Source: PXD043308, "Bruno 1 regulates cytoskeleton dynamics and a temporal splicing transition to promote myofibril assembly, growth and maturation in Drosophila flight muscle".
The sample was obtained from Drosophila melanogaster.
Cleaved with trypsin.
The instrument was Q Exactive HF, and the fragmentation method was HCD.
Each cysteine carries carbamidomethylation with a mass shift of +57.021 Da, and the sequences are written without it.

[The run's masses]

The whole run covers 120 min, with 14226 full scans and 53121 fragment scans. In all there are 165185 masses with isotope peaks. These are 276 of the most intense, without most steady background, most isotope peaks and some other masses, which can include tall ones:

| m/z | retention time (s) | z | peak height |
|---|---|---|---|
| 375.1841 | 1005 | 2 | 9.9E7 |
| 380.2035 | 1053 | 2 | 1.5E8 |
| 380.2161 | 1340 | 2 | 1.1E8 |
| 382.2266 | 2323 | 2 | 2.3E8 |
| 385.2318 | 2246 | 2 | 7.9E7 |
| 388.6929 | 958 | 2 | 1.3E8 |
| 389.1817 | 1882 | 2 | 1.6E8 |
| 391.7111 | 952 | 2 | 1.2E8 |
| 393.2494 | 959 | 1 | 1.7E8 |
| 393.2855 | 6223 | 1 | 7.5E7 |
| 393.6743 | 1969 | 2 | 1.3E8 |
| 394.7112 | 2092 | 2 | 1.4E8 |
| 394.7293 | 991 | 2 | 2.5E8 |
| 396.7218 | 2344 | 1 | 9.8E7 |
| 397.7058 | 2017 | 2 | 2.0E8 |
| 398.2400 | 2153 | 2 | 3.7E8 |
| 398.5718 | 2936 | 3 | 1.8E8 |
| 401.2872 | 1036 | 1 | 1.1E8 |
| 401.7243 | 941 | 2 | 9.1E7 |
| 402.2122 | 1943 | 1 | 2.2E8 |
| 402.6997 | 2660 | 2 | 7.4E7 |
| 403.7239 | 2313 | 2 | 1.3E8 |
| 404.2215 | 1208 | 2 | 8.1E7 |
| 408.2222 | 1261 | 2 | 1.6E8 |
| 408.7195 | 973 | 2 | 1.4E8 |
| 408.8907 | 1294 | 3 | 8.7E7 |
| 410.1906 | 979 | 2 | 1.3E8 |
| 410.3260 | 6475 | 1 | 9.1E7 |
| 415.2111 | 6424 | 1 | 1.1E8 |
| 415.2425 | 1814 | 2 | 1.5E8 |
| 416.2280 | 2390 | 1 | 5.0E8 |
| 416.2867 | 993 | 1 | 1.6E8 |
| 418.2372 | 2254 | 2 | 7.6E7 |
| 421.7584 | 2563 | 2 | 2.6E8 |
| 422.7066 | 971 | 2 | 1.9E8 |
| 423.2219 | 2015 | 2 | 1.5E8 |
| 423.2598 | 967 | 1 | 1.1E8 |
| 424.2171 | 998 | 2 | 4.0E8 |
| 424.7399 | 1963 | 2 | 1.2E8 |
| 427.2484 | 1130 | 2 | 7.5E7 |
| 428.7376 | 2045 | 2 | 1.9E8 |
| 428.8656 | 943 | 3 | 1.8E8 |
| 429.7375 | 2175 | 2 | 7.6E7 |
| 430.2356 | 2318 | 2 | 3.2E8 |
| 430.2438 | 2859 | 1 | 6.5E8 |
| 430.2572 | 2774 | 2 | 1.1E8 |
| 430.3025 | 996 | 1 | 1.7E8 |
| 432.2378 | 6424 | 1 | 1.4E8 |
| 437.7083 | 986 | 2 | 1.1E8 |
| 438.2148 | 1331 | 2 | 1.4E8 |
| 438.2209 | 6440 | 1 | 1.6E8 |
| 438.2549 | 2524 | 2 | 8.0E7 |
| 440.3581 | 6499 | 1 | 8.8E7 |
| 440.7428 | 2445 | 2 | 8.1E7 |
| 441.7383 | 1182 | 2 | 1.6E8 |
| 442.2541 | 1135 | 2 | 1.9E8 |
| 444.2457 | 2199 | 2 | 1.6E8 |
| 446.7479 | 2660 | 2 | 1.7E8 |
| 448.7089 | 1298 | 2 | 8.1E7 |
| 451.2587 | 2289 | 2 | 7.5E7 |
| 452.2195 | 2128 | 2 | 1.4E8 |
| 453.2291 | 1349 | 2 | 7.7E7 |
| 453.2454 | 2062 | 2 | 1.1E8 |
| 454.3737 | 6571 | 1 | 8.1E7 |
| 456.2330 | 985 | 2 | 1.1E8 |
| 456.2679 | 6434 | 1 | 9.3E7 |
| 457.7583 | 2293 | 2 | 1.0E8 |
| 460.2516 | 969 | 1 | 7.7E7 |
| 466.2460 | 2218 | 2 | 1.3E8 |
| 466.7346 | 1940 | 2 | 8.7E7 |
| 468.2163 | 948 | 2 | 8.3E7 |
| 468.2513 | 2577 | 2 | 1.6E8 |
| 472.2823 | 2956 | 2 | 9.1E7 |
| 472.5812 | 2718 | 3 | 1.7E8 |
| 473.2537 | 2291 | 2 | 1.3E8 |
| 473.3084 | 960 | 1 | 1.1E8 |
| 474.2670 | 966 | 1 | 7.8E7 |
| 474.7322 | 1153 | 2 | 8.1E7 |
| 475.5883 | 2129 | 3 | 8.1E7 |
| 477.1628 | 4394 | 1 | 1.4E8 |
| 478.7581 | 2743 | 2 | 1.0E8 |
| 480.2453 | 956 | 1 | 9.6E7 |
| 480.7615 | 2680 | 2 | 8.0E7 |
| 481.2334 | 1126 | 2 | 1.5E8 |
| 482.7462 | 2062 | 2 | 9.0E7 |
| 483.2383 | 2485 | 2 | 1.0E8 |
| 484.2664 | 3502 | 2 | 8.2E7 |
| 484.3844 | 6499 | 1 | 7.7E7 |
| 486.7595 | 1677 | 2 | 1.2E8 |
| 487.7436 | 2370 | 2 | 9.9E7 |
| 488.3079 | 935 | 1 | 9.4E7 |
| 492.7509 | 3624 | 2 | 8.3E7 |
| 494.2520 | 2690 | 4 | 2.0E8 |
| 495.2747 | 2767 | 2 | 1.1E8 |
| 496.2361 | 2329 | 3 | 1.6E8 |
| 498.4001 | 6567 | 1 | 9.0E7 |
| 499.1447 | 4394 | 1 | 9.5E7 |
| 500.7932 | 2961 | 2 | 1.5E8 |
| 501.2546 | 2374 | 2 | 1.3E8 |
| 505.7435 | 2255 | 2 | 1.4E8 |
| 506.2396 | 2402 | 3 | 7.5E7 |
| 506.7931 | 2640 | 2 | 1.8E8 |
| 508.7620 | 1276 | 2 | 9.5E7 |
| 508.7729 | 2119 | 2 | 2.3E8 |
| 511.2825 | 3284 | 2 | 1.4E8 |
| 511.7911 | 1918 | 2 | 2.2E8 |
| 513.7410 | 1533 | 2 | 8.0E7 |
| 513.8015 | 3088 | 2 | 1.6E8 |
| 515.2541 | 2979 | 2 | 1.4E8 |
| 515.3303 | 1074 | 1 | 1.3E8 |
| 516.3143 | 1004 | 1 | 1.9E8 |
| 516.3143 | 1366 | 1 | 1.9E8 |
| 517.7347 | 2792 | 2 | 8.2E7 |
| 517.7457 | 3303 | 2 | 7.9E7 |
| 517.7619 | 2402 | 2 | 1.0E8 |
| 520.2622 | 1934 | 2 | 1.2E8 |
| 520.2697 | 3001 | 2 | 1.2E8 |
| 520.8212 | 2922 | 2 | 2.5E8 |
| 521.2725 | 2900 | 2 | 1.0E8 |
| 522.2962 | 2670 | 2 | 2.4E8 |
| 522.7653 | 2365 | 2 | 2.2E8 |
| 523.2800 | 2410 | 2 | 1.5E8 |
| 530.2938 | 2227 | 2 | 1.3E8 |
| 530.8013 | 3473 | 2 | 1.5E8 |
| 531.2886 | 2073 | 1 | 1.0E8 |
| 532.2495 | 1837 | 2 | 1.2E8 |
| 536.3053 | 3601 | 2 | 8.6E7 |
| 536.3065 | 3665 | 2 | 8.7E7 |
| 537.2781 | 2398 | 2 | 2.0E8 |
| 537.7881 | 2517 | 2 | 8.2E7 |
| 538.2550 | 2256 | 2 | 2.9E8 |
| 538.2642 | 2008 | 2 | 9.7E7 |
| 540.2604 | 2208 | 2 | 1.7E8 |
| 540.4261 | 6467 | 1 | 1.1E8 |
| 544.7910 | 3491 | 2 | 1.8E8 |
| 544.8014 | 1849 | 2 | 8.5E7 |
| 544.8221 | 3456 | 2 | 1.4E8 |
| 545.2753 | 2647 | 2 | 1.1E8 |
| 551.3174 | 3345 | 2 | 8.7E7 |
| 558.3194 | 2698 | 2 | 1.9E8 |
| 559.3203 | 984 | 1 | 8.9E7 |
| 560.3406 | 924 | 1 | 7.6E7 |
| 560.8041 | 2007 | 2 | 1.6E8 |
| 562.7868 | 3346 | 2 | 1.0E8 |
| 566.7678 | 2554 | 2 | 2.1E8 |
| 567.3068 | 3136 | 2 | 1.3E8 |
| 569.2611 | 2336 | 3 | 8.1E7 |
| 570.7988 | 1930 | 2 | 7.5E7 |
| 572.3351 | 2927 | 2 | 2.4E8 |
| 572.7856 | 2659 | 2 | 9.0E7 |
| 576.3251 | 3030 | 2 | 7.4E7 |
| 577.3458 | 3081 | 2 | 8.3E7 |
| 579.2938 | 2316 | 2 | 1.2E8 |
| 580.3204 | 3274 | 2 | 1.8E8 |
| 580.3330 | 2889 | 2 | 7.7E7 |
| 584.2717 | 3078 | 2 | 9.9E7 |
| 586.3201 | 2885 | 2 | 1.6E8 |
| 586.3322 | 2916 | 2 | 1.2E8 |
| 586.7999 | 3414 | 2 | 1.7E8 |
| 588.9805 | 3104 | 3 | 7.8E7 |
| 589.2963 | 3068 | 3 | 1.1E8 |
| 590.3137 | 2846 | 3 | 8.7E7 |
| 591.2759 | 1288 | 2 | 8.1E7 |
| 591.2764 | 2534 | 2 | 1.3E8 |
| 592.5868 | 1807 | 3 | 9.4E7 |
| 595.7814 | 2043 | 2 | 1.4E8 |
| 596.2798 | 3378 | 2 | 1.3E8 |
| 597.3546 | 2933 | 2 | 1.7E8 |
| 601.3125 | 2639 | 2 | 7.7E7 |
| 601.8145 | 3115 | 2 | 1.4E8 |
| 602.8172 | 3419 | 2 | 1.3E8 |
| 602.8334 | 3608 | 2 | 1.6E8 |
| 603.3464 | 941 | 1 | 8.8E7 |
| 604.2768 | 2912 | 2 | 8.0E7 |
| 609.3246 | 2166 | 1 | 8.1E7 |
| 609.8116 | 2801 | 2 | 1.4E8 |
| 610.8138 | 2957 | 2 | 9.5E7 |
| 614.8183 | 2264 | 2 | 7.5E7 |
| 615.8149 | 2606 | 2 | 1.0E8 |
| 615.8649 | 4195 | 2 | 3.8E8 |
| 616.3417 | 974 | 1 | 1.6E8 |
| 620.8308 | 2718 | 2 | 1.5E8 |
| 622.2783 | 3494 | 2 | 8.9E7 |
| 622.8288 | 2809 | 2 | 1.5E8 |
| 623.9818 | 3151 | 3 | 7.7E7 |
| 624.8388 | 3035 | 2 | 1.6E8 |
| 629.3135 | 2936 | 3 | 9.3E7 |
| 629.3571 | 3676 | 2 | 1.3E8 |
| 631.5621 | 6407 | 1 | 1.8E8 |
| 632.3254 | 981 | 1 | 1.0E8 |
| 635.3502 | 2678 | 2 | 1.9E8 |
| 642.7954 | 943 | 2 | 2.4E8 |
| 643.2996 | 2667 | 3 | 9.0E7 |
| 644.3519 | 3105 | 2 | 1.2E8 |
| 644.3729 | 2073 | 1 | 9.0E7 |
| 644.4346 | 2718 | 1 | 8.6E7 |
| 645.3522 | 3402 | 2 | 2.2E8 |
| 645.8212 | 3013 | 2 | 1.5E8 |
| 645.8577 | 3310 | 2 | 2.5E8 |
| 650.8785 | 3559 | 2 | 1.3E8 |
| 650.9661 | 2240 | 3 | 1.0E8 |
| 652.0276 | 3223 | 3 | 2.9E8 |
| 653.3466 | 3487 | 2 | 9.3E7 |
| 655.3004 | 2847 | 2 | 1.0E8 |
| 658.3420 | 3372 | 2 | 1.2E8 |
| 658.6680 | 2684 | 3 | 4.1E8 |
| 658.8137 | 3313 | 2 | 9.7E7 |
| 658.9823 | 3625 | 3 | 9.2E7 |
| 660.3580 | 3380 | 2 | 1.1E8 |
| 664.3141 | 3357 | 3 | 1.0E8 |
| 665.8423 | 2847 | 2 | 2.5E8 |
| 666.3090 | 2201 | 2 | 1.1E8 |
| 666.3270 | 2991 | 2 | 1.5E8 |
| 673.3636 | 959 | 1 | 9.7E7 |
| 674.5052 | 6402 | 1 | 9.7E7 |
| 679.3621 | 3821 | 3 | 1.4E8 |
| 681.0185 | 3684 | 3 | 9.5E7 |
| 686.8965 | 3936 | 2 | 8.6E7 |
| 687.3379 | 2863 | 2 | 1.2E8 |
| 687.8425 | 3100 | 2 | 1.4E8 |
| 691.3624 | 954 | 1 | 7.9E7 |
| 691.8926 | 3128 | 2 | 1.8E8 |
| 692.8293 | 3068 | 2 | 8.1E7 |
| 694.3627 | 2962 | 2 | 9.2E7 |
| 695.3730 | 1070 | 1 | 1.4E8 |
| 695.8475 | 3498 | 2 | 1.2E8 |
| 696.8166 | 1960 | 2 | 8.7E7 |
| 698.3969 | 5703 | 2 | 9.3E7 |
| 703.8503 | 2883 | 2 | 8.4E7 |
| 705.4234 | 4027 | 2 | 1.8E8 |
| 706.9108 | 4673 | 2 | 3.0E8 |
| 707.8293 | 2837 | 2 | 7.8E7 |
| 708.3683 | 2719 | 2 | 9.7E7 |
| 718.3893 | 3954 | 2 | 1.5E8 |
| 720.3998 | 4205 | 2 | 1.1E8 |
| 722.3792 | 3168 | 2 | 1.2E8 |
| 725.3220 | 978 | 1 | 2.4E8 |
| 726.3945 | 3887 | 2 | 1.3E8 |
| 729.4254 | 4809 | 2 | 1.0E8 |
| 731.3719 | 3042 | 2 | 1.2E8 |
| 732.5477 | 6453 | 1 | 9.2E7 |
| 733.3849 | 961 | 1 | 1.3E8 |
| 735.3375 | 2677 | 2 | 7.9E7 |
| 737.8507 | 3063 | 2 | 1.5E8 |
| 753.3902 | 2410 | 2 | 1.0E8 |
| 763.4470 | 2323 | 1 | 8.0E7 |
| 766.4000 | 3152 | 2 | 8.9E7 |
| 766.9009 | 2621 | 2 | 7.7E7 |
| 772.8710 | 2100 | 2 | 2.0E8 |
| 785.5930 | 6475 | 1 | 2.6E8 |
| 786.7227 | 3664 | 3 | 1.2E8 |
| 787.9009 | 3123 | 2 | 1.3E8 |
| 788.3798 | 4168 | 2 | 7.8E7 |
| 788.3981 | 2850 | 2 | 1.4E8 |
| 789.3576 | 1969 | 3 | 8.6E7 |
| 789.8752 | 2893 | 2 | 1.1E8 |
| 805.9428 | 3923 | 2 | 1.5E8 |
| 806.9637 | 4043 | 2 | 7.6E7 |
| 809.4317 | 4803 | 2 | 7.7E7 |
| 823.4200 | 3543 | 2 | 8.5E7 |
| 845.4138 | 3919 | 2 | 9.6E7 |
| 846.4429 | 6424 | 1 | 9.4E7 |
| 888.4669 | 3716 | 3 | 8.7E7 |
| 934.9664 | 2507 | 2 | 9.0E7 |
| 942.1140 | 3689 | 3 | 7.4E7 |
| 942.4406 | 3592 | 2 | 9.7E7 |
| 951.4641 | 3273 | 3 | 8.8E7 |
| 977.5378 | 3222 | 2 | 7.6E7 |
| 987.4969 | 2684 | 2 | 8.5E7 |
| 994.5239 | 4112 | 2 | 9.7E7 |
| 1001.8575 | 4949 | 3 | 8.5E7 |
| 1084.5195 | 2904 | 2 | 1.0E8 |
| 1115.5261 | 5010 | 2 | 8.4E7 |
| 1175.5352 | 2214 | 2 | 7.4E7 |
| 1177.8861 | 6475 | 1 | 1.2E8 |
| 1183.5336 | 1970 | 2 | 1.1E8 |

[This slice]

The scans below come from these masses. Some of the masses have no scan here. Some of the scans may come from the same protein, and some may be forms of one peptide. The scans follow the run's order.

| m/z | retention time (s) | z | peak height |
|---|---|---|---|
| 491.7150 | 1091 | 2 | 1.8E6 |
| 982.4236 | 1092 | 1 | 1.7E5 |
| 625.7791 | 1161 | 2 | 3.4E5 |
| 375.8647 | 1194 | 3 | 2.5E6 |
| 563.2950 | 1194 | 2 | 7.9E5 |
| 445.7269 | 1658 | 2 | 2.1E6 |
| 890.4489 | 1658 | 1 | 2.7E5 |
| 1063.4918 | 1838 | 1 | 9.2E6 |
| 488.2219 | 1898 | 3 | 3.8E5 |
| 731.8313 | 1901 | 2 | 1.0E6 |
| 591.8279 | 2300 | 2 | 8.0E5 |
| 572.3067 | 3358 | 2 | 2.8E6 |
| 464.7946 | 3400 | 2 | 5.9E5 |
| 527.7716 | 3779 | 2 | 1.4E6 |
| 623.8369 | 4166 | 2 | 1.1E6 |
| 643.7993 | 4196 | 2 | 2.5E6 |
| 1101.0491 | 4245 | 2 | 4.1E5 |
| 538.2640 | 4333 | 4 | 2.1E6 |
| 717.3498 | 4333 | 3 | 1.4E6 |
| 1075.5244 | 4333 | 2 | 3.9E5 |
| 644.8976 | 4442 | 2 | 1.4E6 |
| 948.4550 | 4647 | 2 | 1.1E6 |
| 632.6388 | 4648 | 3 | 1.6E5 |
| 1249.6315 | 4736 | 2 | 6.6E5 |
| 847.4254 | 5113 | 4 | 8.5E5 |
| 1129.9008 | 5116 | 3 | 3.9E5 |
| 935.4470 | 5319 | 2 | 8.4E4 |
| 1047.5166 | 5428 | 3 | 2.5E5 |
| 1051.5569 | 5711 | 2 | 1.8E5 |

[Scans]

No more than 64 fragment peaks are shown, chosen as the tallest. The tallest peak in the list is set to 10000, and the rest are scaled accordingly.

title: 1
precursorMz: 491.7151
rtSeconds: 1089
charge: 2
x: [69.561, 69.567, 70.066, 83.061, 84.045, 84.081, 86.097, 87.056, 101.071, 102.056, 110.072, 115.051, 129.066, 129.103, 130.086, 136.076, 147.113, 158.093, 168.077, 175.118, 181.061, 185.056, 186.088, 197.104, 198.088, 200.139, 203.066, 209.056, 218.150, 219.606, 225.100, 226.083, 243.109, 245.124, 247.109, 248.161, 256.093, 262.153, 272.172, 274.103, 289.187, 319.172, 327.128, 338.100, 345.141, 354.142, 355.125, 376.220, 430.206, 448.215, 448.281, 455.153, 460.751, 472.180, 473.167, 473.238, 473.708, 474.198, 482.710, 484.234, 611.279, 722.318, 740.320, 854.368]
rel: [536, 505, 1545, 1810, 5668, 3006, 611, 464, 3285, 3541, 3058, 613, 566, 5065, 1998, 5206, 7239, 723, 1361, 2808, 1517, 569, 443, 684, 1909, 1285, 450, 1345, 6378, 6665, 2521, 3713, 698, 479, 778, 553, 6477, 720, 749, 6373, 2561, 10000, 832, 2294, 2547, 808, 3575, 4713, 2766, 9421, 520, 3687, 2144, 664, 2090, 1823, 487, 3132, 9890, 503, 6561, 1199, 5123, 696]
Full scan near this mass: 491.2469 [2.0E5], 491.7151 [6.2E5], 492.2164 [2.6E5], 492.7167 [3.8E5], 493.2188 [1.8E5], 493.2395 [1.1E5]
ID: QNEYEGSR
Estimated confidence: almost certain, 99%
From: Thioredoxin domain-containing protein 5 homolog (prtp, Q9VYV3)
Explained peaks:
84.045  imm E-18
87.056  imm N
101.071  a1
102.056  imm E
136.076  imm Y
158.093  y1-17
175.118  y1
225.100  b2-18
226.083  b2-17
243.109  b2
245.124  y2-17
256.093  internal-EGS-18
262.153  y2
274.103  internal-EGS
319.172  y3
354.142  b3-18
355.125  b3-17
430.206  y4-18
448.215  y4
482.710  parent-18^2+
611.279  y5
722.318  y6-18
740.320  y6
854.368  y7

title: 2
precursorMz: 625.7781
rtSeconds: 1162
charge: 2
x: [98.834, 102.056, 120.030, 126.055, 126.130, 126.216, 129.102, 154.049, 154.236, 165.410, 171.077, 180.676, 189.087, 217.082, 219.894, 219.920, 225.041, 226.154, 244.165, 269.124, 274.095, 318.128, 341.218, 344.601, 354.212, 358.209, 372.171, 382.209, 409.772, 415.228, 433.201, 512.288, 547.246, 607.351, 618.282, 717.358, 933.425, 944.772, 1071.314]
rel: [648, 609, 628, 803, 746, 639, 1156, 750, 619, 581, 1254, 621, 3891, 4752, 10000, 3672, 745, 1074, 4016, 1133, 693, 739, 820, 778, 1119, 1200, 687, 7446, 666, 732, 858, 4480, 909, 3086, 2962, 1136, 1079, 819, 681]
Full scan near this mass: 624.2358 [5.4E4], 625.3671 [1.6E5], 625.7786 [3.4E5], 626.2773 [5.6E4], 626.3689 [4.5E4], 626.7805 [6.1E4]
ID: SETSEVANGNDK
Estimated confidence: almost certain, 99%
From: THUMP domain-containing protein 1 homolog (CG15014, Q9VZD8)
Explained peaks:
102.056  imm E
129.102  y1-18
189.087  a2
217.082  b2
318.128  b3
433.201  y4
547.246  y5
618.282  y6
717.358  y7
933.425  y9

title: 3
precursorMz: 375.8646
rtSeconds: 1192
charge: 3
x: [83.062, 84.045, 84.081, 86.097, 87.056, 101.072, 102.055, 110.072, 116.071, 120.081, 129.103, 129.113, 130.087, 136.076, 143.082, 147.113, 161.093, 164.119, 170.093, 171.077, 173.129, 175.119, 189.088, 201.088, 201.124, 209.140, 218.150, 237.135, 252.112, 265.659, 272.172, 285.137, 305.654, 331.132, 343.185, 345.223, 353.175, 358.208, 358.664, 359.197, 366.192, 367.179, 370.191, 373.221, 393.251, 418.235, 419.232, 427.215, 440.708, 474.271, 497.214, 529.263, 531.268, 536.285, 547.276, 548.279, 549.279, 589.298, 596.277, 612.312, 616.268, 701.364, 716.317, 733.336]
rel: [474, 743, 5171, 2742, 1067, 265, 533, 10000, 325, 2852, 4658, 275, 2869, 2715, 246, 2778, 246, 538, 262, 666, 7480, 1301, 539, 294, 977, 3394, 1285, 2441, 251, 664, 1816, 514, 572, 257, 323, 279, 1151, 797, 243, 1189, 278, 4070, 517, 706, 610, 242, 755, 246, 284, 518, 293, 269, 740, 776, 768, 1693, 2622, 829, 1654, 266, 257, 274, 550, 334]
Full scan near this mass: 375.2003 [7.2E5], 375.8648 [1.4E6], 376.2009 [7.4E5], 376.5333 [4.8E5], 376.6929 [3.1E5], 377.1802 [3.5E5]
ID: HVSTGNHFVK
Estimated confidence: almost certain, 99%
From: Thioredoxin domain-containing protein 5 homolog (prtp, Q9VYV3)
Explained peaks:
84.081  imm K-17
87.056  imm N
110.072  imm H
120.081  imm F
129.103  y1-18
130.087  y1-17
147.113  y1
209.140  a2
237.135  b2
265.659  y4^2+
358.664  b7-17^2+
370.191  parent-17^3+
393.251  y3
440.708  b8^2+
596.277  b6
716.317  b7-17
733.336  b7

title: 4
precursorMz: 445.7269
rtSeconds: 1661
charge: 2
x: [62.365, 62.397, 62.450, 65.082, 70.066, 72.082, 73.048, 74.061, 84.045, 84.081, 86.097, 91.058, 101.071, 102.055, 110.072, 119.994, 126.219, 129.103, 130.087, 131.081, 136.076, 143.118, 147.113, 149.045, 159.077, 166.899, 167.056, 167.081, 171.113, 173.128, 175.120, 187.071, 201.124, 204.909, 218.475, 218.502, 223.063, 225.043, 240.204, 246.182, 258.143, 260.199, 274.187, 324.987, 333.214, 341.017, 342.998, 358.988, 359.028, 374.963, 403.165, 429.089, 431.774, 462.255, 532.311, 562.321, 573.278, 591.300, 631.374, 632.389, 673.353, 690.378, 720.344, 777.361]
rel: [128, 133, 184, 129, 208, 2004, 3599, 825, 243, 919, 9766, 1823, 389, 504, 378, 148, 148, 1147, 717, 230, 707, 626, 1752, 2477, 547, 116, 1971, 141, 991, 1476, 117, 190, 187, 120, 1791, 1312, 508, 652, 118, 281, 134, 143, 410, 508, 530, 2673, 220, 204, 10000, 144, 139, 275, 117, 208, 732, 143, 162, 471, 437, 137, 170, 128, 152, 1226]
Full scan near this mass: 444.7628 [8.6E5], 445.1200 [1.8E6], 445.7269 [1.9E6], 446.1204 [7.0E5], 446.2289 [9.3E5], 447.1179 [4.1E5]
ID: LGEEESVK
Estimated confidence: almost certain, 99%
From: Thioredoxin domain-containing protein 5 homolog (prtp, Q9VYV3)
Explained peaks:
72.082  imm V
84.045  imm E-18
84.081  imm K-17
86.097  imm L/I
102.055  imm E
129.103  y1-18
130.087  y1-17
143.118  a2
147.113  y1
171.113  b2
246.182  y2
333.214  y3
462.255  y4
591.300  y5
720.344  y6
777.361  y7

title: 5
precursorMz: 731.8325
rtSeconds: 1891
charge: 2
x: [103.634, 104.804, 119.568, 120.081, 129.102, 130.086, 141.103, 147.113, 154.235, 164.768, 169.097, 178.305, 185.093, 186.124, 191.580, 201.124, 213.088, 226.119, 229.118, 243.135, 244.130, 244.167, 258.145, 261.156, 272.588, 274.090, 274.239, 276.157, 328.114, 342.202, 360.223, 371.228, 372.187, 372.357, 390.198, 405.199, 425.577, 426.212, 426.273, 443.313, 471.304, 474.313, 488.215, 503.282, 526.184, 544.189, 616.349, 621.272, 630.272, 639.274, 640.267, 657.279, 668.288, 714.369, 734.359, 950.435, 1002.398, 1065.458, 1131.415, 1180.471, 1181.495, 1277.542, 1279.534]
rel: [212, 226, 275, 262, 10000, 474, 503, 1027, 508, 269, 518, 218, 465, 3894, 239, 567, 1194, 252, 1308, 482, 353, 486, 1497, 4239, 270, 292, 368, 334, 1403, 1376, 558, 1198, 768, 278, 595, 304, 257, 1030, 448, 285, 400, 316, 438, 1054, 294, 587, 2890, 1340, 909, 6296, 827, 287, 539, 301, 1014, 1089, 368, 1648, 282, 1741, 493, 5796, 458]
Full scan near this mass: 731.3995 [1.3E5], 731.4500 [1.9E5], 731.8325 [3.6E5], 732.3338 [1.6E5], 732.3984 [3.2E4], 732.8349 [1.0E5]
ID: GKPDDSELSEEEK
Estimated confidence: almost certain, 99%
From: CAAX prenyl protease (ste24a, Q7K172)
Explained peaks:
129.102  y1-18
130.086  y1-17
147.113  y1
169.097  b2-17
185.093  internal-PD-28
186.124  b2
201.124  internal-LS
213.088  internal-PD
243.135  internal-EL
258.145  y2-18
276.157  y2
328.114  internal-PDD
405.199  y3
544.189  internal-PDDSE
621.272  y5
630.272  y11-18^2+
639.274  y11^2+
734.359  y6
950.435  y8
1065.458  y9
1277.542  y11

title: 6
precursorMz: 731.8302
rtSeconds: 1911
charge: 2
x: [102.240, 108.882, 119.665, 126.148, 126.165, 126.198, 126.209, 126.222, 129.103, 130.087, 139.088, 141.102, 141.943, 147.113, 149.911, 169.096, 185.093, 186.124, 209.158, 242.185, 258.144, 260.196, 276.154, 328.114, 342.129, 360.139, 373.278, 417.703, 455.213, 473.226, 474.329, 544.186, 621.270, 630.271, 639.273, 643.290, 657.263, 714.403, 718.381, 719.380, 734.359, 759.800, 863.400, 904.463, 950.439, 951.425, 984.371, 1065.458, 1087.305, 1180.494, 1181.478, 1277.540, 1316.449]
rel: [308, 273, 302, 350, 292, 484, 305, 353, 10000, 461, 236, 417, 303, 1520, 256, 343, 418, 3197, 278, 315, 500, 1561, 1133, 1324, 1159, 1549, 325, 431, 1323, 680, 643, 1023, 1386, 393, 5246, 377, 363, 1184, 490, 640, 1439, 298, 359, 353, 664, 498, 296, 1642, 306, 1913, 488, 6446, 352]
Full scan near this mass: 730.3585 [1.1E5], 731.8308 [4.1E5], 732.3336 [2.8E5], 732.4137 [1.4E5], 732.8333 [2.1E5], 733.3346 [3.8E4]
The same precursor as scan 5 and at about the same time. Recurring here: scan 5's y1, y2, y5, y6, y8, y9, y11 and y11^2+.
ID: GKPDDSELSEEEK
Estimated confidence: almost certain, 99%
From: CAAX prenyl protease (ste24a, Q7K172)
Explained peaks:
129.103  y1-18
130.087  y1-17
147.113  y1
169.096  b2-17
186.124  b2
258.144  y2-18
276.154  y2
328.114  internal-PDD
544.186  internal-PDDSE
621.270  y5
630.271  y11-18^2+
639.273  y11^2+
734.359  y6
863.400  y7
950.439  y8
1065.458  y9
1180.494  y10
1277.540  y11

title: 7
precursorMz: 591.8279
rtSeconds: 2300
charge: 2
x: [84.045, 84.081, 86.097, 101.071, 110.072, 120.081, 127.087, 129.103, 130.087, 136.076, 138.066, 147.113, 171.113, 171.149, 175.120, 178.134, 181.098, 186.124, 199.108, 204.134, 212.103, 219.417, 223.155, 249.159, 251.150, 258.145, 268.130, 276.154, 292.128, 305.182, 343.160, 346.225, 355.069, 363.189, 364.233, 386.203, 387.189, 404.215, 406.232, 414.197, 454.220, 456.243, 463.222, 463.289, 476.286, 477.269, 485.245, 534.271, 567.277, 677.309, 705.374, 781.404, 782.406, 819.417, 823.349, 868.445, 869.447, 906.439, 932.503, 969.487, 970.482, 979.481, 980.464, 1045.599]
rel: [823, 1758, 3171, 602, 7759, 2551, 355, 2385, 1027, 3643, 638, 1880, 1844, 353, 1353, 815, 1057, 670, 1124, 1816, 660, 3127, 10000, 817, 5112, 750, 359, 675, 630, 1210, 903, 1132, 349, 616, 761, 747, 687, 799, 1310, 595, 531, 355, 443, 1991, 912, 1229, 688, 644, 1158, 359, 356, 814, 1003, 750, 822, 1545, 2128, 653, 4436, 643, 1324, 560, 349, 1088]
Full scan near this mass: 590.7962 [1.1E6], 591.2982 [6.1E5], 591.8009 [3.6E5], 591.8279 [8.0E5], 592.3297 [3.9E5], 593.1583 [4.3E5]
ID: HIINDIATTGK
Estimated confidence: almost certain, 99%
From: THUMP domain-containing protein 1 homolog (CG15014, Q9VZD8)
Explained peaks:
84.081  imm K-17
86.097  imm L/I
110.072  imm H
129.103  y1-18
130.087  y1-17
147.113  y1
186.124  y2-18
204.134  y2
223.155  a2
251.150  b2
305.182  y3
343.160  internal-IND
346.225  b3-18
364.233  b3
406.232  y4
414.197  internal-NDIA
456.243  internal-IIND
477.269  y5
705.374  y7
819.417  y8
932.503  y9
1045.599  y10

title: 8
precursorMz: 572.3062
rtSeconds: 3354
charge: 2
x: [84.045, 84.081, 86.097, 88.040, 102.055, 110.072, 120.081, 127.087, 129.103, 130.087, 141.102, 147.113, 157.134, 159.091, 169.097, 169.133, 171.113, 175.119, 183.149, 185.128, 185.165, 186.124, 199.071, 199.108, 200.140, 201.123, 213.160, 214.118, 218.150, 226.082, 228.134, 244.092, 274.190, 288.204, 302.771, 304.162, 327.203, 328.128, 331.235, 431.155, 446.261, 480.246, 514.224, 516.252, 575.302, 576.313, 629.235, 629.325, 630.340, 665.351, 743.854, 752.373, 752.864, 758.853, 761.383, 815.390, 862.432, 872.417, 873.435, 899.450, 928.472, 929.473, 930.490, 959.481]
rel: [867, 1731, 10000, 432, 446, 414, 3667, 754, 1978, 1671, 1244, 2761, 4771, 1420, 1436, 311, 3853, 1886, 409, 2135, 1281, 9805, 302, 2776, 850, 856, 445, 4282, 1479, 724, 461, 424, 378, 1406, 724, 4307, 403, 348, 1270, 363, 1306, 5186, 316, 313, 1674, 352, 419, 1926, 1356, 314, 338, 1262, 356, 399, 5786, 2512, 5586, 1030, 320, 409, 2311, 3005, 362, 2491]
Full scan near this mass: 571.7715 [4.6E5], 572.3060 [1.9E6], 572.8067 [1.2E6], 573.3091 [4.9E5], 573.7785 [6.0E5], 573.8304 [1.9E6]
ID: LAPTWEDLAK
Estimated confidence: almost certain, 99%
From: Thioredoxin domain-containing protein 5 homolog (prtp, Q9VYV3)
Explained peaks:
84.045  imm E-18
84.081  imm K-17
86.097  imm L/I
88.040  imm D
102.055  imm E
129.103  y1-18
130.087  y1-17
141.102  internal-AP-28
147.113  y1
157.134  a2
159.091  imm W
169.097  internal-AP
171.113  internal-PT-28
185.128  b2
199.108  internal-PT
200.140  y2-18
201.123  y2-17
218.150  y2
331.235  y3
431.155  internal-WED
446.261  y4
480.246  y8^2+
575.302  y5
761.383  y6
862.432  y7
959.481  y8

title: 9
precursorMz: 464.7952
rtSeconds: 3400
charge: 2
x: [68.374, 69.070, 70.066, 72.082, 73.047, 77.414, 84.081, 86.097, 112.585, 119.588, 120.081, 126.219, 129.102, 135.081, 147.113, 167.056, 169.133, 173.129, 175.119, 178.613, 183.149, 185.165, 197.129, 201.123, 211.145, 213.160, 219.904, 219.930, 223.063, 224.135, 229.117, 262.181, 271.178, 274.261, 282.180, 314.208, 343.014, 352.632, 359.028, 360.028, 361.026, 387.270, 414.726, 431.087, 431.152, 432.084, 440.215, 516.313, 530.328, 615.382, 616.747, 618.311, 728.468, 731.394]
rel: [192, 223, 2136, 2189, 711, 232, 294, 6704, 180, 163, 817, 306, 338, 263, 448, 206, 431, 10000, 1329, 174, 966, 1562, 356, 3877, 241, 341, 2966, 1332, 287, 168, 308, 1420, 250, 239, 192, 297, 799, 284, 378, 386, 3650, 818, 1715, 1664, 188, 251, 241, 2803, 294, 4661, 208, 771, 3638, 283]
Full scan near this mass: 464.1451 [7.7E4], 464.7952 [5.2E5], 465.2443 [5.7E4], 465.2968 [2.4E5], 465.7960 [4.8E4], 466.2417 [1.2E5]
ID: SIIVEVLR
Estimated confidence: highly likely, 95%
From: THUMP domain-containing protein 1 homolog (CG15014, Q9VZD8)
Explained peaks:
72.082  imm V
86.097  imm L/I
173.129  a2
175.119  y1
185.165  internal-IV-28
201.123  b2
213.160  internal-IV
229.117  internal-VE
271.178  y2-17
314.208  b3
387.270  y3
516.313  y4
615.382  y5
728.468  y6

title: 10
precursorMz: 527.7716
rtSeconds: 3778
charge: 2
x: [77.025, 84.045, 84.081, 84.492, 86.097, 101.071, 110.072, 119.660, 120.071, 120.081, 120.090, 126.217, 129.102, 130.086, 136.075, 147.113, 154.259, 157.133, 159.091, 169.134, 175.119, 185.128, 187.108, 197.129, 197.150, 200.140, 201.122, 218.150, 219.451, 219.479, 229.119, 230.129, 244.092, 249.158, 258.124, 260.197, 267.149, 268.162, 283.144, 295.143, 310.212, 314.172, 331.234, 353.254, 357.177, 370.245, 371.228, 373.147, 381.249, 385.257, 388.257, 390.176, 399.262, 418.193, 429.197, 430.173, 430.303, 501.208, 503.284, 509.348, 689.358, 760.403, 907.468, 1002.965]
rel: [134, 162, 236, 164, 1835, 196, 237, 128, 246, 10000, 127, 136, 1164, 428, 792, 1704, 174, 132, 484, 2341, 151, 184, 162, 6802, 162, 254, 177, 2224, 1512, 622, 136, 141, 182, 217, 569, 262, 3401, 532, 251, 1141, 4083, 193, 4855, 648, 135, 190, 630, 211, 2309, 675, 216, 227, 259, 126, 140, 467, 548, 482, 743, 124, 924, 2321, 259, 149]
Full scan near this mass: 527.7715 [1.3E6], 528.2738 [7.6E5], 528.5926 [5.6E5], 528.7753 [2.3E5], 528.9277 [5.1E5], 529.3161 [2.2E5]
ID: FFAWDQLK
Estimated confidence: almost certain, 99%
From: CAAX prenyl protease (ste24a, Q7K172)
Explained peaks:
84.045  imm Q-17
84.081  imm K-17
86.097  imm L/I
101.071  imm Q
120.081  imm F
129.102  y1-18
130.086  y1-17
147.113  y1
159.091  imm W
230.129  internal-AW-28
244.092  internal-DQ
258.124  internal-AW
260.197  y2
267.149  a2
295.143  b2
357.177  internal-DQL
370.245  y3-18
371.228  y3-17
388.257  y3
430.173  internal-WDQ
501.208  internal-AWDQ
503.284  y4
689.358  y5
760.403  y6
907.468  y7

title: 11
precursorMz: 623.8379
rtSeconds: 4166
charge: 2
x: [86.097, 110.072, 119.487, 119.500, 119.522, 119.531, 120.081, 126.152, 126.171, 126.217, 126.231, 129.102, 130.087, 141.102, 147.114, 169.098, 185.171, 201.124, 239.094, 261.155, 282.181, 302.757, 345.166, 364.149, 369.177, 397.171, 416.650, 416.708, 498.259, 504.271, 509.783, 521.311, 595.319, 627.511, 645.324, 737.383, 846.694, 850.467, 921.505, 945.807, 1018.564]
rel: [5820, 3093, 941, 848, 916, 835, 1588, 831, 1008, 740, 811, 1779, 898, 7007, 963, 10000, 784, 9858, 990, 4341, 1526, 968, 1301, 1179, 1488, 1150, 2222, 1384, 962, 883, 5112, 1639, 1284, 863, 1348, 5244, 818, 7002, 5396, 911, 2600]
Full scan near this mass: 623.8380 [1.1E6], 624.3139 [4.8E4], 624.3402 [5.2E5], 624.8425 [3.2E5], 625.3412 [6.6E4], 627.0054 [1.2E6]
ID: DLPAITDFINK
Estimated confidence: almost certain, 99%
From: Thioredoxin domain-containing protein 5 homolog (prtp, Q9VYV3)
Explained peaks:
86.097  imm L/I
120.081  imm F
129.102  y1-18
130.087  y1-17
141.102  internal-PA-28
147.114  y1
169.098  internal-PA
201.124  a2
261.155  y2
282.181  internal-LPA
364.149  internal-TDF
498.259  internal-PAITD
509.783  y9^2+
521.311  y4
645.324  internal-PAITDF
737.383  y6
850.467  y7
921.505  y8
1018.564  y9

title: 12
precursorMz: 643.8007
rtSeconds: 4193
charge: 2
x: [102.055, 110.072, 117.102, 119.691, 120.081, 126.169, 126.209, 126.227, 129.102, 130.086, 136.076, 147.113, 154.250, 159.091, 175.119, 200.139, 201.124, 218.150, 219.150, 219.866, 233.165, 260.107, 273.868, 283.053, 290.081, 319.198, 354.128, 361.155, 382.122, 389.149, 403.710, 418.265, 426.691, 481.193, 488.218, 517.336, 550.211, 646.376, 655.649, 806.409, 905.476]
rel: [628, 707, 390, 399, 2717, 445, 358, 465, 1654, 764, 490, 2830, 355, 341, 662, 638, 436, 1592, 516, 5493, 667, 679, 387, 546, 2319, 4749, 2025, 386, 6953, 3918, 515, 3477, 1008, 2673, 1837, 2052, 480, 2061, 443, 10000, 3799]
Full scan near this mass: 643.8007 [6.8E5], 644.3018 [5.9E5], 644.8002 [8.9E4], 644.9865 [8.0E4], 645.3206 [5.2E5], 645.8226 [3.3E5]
ID: not identified

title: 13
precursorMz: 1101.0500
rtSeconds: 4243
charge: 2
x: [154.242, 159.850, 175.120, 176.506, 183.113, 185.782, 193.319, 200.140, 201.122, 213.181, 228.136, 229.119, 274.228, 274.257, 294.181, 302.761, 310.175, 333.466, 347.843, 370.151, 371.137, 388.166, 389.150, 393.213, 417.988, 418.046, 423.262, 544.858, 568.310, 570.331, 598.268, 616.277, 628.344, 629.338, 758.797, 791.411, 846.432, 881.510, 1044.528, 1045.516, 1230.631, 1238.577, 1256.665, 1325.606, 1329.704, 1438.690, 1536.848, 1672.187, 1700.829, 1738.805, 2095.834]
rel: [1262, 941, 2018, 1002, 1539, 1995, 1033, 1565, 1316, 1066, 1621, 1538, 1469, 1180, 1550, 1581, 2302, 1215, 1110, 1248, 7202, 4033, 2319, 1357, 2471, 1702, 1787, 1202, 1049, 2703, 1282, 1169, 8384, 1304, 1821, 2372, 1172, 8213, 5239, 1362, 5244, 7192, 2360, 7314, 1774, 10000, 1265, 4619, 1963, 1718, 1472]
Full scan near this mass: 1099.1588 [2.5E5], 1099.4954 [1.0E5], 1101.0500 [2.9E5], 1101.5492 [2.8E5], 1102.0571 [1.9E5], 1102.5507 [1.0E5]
ID: QVCIDQQVEGYPTLFLYK
Estimated confidence: almost certain, 99%
From: Thioredoxin domain-containing protein 5 homolog (prtp, Q9VYV3)
Explained peaks:
200.140  a2
228.136  b2
310.175  y2
370.151  b3-18
371.137  b3-17
388.166  b3
389.150  internal-CID
423.262  y3
570.331  y4
598.268  b5-18
616.277  b5
881.510  y7
1230.631  y10
1329.704  y11
1700.829  y14

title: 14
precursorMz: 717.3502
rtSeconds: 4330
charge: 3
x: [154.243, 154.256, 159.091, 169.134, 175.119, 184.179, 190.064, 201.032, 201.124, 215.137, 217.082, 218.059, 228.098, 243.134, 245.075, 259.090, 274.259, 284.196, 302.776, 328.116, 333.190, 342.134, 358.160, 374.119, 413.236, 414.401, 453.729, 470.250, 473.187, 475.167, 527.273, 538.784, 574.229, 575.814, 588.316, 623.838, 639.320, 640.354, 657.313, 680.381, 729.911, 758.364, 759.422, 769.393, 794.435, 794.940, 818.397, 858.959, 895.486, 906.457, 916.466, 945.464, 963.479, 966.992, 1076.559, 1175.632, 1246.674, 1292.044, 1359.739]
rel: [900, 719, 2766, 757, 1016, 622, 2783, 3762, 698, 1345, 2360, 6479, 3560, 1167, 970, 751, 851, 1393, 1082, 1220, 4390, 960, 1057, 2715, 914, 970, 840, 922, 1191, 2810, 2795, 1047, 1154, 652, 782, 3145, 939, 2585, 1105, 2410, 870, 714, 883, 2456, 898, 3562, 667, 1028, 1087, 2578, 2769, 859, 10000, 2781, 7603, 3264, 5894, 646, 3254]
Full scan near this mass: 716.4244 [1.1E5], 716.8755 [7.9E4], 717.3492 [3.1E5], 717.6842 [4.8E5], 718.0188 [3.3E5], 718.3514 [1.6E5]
ID: GCTDEEVLAVLGHELGHWK
Estimated confidence: almost certain, 99%
From: CAAX prenyl protease (ste24a, Q7K172)
Explained peaks:
159.091  imm W
190.064  a2
215.137  internal-EL-28
217.082  internal-TD
218.059  b2
243.134  internal-EL
245.075  internal-DE
259.090  internal-EE
284.196  internal-VLA
333.190  y2
358.160  internal-EEV
374.119  internal-DEE
413.236  internal-EVLA
453.729  y7^2+
470.250  y3
473.187  internal-DEEV
475.167  internal-TDEE
527.273  y4
538.784  y9^2+
588.316  y10^2+
623.838  y11^2+
640.354  y5
680.381  y12^2+
729.911  y13^2+
769.393  y6
794.435  y14^2+
858.959  y15^2+
906.457  y7
916.466  y16^2+
945.464  y8-18
963.479  y8
966.992  y17^2+
1076.559  y9
1175.632  y10
1246.674  y11
1359.739  y12

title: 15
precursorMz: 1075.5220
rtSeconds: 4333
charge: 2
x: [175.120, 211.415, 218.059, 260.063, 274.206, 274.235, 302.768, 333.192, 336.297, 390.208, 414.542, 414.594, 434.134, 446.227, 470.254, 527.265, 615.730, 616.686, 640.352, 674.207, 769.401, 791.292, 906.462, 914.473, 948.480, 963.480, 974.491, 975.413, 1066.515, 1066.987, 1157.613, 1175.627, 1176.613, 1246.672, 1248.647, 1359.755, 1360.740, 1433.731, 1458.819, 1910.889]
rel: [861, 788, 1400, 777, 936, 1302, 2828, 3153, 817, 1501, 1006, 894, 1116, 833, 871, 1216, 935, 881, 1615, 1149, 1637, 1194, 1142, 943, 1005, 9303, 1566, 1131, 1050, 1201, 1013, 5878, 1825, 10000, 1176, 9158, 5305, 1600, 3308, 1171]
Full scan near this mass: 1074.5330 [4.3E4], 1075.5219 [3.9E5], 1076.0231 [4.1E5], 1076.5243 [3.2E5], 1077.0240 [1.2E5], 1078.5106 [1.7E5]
The same neutral mass as scan 14, in a different charge state and at about the same time. Recurring here: scan 14's y4, y5, y6, y7, y8, y10, y11 and y12.
ID: GCTDEEVLAVLGHELGHWK
Estimated confidence: almost certain, 99%
From: CAAX prenyl protease (ste24a, Q7K172)
Explained peaks:
218.059  b2
333.192  y2
434.134  b4
470.254  y3
527.265  y4
640.352  y5
674.207  b6-18
769.401  y6
791.292  b7
906.462  y7
963.480  y8
975.413  b9
1066.515  parent-18^2+
1066.987  parent-17^2+
1157.613  y10-18
1175.627  y10
1246.672  y11
1359.755  y12
1458.819  y13

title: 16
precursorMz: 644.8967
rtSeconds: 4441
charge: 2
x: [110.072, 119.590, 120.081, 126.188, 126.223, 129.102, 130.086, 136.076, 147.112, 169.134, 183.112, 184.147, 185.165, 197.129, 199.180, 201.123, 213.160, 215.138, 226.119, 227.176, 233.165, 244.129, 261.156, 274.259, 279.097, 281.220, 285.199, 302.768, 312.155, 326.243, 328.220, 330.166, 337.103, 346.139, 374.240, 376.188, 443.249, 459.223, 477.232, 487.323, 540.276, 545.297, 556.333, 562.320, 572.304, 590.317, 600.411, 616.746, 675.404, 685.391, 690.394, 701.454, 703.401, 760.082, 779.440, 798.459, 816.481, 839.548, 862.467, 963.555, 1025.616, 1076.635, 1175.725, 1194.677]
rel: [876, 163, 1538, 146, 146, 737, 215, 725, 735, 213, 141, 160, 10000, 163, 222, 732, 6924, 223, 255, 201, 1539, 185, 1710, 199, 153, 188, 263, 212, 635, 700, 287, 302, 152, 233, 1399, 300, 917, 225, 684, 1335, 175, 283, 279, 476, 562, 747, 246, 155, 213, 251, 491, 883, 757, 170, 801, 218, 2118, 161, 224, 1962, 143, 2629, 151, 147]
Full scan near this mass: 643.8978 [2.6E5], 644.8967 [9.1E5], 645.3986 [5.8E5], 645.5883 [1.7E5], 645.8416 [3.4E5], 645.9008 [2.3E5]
ID: IVLFDTLLLNK
Estimated confidence: almost certain, 98%
From: CAAX prenyl protease (ste24a, Q7K172)
Explained peaks:
120.081  imm F
129.102  y1-18
130.086  y1-17
147.112  y1
185.165  a2
197.129  internal-TL-18
199.180  internal-LL-28
213.160  b2
215.138  internal-TL
227.176  internal-LL
244.129  y2-17
261.156  y2
312.155  internal-DTL-18
326.243  b3
328.220  internal-TLL
330.166  internal-DTL
374.240  y3
376.188  internal-LFD
443.249  internal-DTLL
477.232  internal-LFDT
487.323  y4
600.411  y5
701.454  y6
816.481  y7
963.555  y8
1076.635  y9

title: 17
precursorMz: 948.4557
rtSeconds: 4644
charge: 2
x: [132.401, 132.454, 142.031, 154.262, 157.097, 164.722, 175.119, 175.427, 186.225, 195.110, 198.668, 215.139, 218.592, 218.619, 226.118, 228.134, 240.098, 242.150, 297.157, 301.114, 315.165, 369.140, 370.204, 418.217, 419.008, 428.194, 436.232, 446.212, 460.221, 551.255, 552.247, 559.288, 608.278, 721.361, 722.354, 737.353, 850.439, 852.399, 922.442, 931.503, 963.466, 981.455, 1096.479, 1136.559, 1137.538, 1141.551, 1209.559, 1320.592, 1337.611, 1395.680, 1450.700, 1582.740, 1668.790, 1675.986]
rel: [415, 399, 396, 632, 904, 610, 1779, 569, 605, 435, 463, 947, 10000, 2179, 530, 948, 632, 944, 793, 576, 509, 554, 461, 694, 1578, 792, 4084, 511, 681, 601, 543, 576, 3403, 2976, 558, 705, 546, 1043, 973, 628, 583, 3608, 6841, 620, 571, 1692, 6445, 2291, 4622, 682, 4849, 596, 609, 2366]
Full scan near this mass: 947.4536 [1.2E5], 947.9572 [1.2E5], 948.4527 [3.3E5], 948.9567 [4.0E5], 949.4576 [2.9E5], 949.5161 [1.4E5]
ID: GVASMLQIDEMLGDFNR
Estimated confidence: almost certain, 99%
From: Signal peptidase complex catalytic subunit SEC11 (twr, Q3YMT4)
Explained peaks:
157.097  b2
175.119  y1
228.134  b3
242.150  internal-LQ
297.157  b4-18
315.165  b4
418.217  y3-18
428.194  b5-18
436.232  y3
446.212  b5
460.221  internal-SMLQ
551.255  y4
559.288  b6
608.278  y5
721.361  y6
852.399  y7
981.455  y8
1096.479  y9
1209.559  y10
1320.592  y11-17
1337.611  y11
1450.700  y12
1668.790  y14

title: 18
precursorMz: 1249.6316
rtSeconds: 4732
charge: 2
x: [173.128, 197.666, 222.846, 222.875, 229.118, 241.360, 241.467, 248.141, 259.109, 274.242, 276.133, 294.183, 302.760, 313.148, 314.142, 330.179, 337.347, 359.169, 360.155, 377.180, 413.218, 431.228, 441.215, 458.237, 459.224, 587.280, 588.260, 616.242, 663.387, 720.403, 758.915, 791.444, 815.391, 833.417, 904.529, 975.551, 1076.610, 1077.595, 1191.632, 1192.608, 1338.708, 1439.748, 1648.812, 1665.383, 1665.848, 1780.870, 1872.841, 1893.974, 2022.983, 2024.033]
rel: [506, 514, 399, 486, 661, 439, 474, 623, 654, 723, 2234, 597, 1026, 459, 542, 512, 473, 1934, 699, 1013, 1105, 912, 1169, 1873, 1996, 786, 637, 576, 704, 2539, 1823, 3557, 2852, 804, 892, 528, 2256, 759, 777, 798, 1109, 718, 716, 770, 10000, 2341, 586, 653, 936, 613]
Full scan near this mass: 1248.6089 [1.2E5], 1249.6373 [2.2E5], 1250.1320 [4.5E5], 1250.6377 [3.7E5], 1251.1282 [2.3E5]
ID: QFTVELDPETFDTAIAGGNVFVK
Estimated confidence: almost certain, 99%
From: Thioredoxin domain-containing protein 5 homolog (prtp, Q9VYV3)
Explained peaks:
229.118  internal-VE
248.141  a2
259.109  b2-17
276.133  b2
359.169  b3-18
360.155  b3-17
377.180  b3
458.237  b4-18
459.224  b4-17
587.280  b5-18
588.260  b5-17
663.387  y6
720.403  y7
791.444  y8
815.391  b7-18
833.417  b7
904.529  y9
975.551  y10
1076.610  y11
1191.632  y12
1338.708  y13
1439.748  y14
1648.812  y16-17
1665.848  y16
1780.870  y17
1893.974  y18
2022.983  y19

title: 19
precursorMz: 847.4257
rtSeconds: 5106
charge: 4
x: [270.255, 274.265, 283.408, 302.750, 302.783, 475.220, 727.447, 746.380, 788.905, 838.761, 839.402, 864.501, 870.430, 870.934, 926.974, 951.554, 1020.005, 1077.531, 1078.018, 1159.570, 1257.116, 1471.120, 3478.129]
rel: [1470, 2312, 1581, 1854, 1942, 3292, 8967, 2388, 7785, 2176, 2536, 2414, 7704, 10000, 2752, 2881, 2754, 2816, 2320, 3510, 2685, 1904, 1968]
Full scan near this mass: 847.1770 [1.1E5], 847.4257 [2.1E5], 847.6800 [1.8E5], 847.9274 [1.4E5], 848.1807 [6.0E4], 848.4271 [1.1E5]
ID: LNVDNLGFPVYDWLYSTWNHSHPTLLQR via the M+1 peak
Estimated confidence: more likely than not, 80%
Lower-ranked matches: other (less likely, 20%)
From: CAAX prenyl protease (ste24a, Q7K172), if the peptide is right
Explained peaks:
475.220  internal-PVYD
727.447  y6
788.905  y13^2+
864.501  y7
870.430  y14^2+
870.934  y14^2+ isotope
926.974  y15^2+
951.554  y8
1020.005  y16^2+
1077.531  y17^2+
1257.116  y20^2+

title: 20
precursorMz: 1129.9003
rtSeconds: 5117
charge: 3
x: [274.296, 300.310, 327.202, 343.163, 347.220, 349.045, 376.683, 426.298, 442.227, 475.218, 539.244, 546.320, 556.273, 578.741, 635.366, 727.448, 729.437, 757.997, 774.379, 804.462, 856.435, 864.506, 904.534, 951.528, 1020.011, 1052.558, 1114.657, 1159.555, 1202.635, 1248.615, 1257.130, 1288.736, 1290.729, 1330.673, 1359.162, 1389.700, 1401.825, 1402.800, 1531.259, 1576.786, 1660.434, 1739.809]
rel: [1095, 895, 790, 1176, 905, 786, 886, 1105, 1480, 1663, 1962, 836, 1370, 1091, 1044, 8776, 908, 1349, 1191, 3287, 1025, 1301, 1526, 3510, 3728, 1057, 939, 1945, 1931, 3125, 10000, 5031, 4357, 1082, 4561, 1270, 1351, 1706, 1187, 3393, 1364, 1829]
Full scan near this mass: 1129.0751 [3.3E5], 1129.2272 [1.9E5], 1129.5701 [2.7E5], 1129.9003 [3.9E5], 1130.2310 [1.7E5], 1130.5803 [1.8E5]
ID: LNVDNLGFPVYDWLYSTWNHSHPTLLQR via the M+2 peak
Estimated confidence: highly likely, 90%
From: CAAX prenyl protease (ste24a, Q7K172)
Explained peaks:
327.202  b3
442.227  b4
475.218  internal-PVYD
539.244  b5-17
556.273  b5
727.448  y6
774.379  internal-PVYDWL
856.435  b8-17
864.506  y7
951.528  y8
1020.011  y16^2+
1052.558  b10-17
1202.635  y10
1248.615  y20-17^2+
1257.130  y20^2+
1330.673  y21^2+
1359.162  y22^2+
1576.786  y13

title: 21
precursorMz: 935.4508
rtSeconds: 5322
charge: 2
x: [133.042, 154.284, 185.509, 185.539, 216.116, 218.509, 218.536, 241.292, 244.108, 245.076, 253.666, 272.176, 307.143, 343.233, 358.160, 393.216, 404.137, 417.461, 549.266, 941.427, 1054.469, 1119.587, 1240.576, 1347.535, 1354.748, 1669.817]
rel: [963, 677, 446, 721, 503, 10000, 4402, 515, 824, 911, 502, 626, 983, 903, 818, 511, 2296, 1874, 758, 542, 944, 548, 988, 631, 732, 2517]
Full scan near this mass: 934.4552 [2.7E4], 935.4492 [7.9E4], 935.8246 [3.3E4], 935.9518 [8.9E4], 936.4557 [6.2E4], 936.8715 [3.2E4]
ID: GWCLLSVIDNYLECK
Estimated confidence: highly likely, 90%
From: THUMP domain-containing protein 1 homolog (CG15014, Q9VZD8)
Explained peaks:
133.042  imm C(cam)
216.116  a2
244.108  b2
307.143  y2
404.137  b3
549.266  y4
1054.469  y8
1240.576  y10

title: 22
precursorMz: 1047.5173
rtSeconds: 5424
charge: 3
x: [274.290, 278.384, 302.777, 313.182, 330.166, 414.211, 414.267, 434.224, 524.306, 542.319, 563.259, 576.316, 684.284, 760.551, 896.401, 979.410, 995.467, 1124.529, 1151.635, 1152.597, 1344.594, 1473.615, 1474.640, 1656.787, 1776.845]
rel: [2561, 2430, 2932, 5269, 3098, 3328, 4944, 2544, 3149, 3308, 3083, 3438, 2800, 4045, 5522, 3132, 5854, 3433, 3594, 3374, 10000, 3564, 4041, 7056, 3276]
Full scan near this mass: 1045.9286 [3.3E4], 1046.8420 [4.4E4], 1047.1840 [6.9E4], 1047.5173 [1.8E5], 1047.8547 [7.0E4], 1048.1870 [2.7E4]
ID: no confident match

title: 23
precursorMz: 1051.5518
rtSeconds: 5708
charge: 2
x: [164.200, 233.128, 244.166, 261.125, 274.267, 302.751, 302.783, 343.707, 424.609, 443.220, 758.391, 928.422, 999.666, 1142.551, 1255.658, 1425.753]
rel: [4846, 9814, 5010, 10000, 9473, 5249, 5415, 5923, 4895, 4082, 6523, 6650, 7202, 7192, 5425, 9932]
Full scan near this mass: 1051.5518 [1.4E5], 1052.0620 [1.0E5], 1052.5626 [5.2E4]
ID: GFLPYVGIITIFMNEYPK
Estimated confidence: highly likely, 90%
From: Signal peptidase complex catalytic subunit SEC11 (twr, Q3YMT4)
Explained peaks:
244.166  y2
928.422  y7
1142.551  y9
1255.658  y10
1425.753  y12

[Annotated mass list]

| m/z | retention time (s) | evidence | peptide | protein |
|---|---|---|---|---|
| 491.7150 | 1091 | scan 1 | QNEYEGSR | prtp |
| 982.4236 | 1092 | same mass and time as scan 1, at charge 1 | QNEYEGSR | prtp |
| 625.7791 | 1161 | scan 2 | SETSEVANGNDK | CG15014 |
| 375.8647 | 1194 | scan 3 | HVSTGNHFVK | prtp |
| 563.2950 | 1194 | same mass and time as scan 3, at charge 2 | HVSTGNHFVK | prtp |
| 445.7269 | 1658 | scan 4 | LGEEESVK | prtp |
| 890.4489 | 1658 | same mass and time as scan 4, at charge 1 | LGEEESVK | prtp |
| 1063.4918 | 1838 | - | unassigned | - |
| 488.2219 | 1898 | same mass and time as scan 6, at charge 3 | GKPDDSELSEEEK | ste24a |
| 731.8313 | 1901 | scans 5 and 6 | GKPDDSELSEEEK | ste24a |
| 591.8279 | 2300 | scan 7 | HIINDIATTGK | CG15014 |
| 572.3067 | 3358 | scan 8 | LAPTWEDLAK | prtp |
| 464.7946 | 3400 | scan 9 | SIIVEVLR | CG15014 |
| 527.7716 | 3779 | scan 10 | FFAWDQLK | ste24a |
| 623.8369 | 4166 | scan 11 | DLPAITDFINK | prtp |
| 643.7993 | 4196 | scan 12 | unassigned | - |
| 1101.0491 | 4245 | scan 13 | QVCIDQQVEGYPTLFLYK | prtp |
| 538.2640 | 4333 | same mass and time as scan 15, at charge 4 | GCTDEEVLAVLGHELGHWK | ste24a |
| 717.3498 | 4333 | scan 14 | GCTDEEVLAVLGHELGHWK | ste24a |
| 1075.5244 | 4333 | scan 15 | GCTDEEVLAVLGHELGHWK | ste24a |
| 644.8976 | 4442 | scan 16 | IVLFDTLLLNK | ste24a |
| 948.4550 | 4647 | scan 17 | GVASMLQIDEMLGDFNR | twr |
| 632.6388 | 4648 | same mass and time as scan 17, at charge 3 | GVASMLQIDEMLGDFNR | twr |
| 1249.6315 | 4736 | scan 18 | QFTVELDPETFDTAIAGGNVFVK | prtp |
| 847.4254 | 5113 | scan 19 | LNVDNLGFPVYDWLYSTWNHSHPTLLQR via the M+1 peak (uncertain) | ste24a, if the peptide is right |
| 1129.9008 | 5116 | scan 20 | LNVDNLGFPVYDWLYSTWNHSHPTLLQR via the M+2 peak | ste24a |
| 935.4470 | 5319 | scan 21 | GWCLLSVIDNYLECK | CG15014 |
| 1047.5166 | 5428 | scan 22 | unassigned | - |
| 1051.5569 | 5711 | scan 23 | GFLPYVGIITIFMNEYPK | twr |

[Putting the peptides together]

- Scans 1, 3, 4, 8, 11, 13 and 18: 7 peptides of Thioredoxin domain-containing protein 5 homolog (prtp, Q9VYV3). These scans cover residues 37-59, 119-126, 132-142, 179-188, 200-209, 369-386 and 391-398 of its 416 residues.
- Scans 2, 7, 9 and 21: 4 peptides of THUMP domain-containing protein 1 homolog (CG15014, Q9VZD8). These scans cover residues 150-160, 244-266 and 289-300 of its 324 residues.
- Scans 5, 6, 10, 14, 15, 16 and 20: 5 peptides of CAAX prenyl protease (ste24a, Q7K172). These scans cover residues 153-160, 268-291, 294-312 and 410-437 of its 451 residues. Scan 19 may belong here too.
- Scans 17 and 23: 2 peptides of Signal peptidase complex catalytic subunit SEC11 (twr, Q3YMT4). These scans cover residues 2-18 and 150-167 of its 186 residues.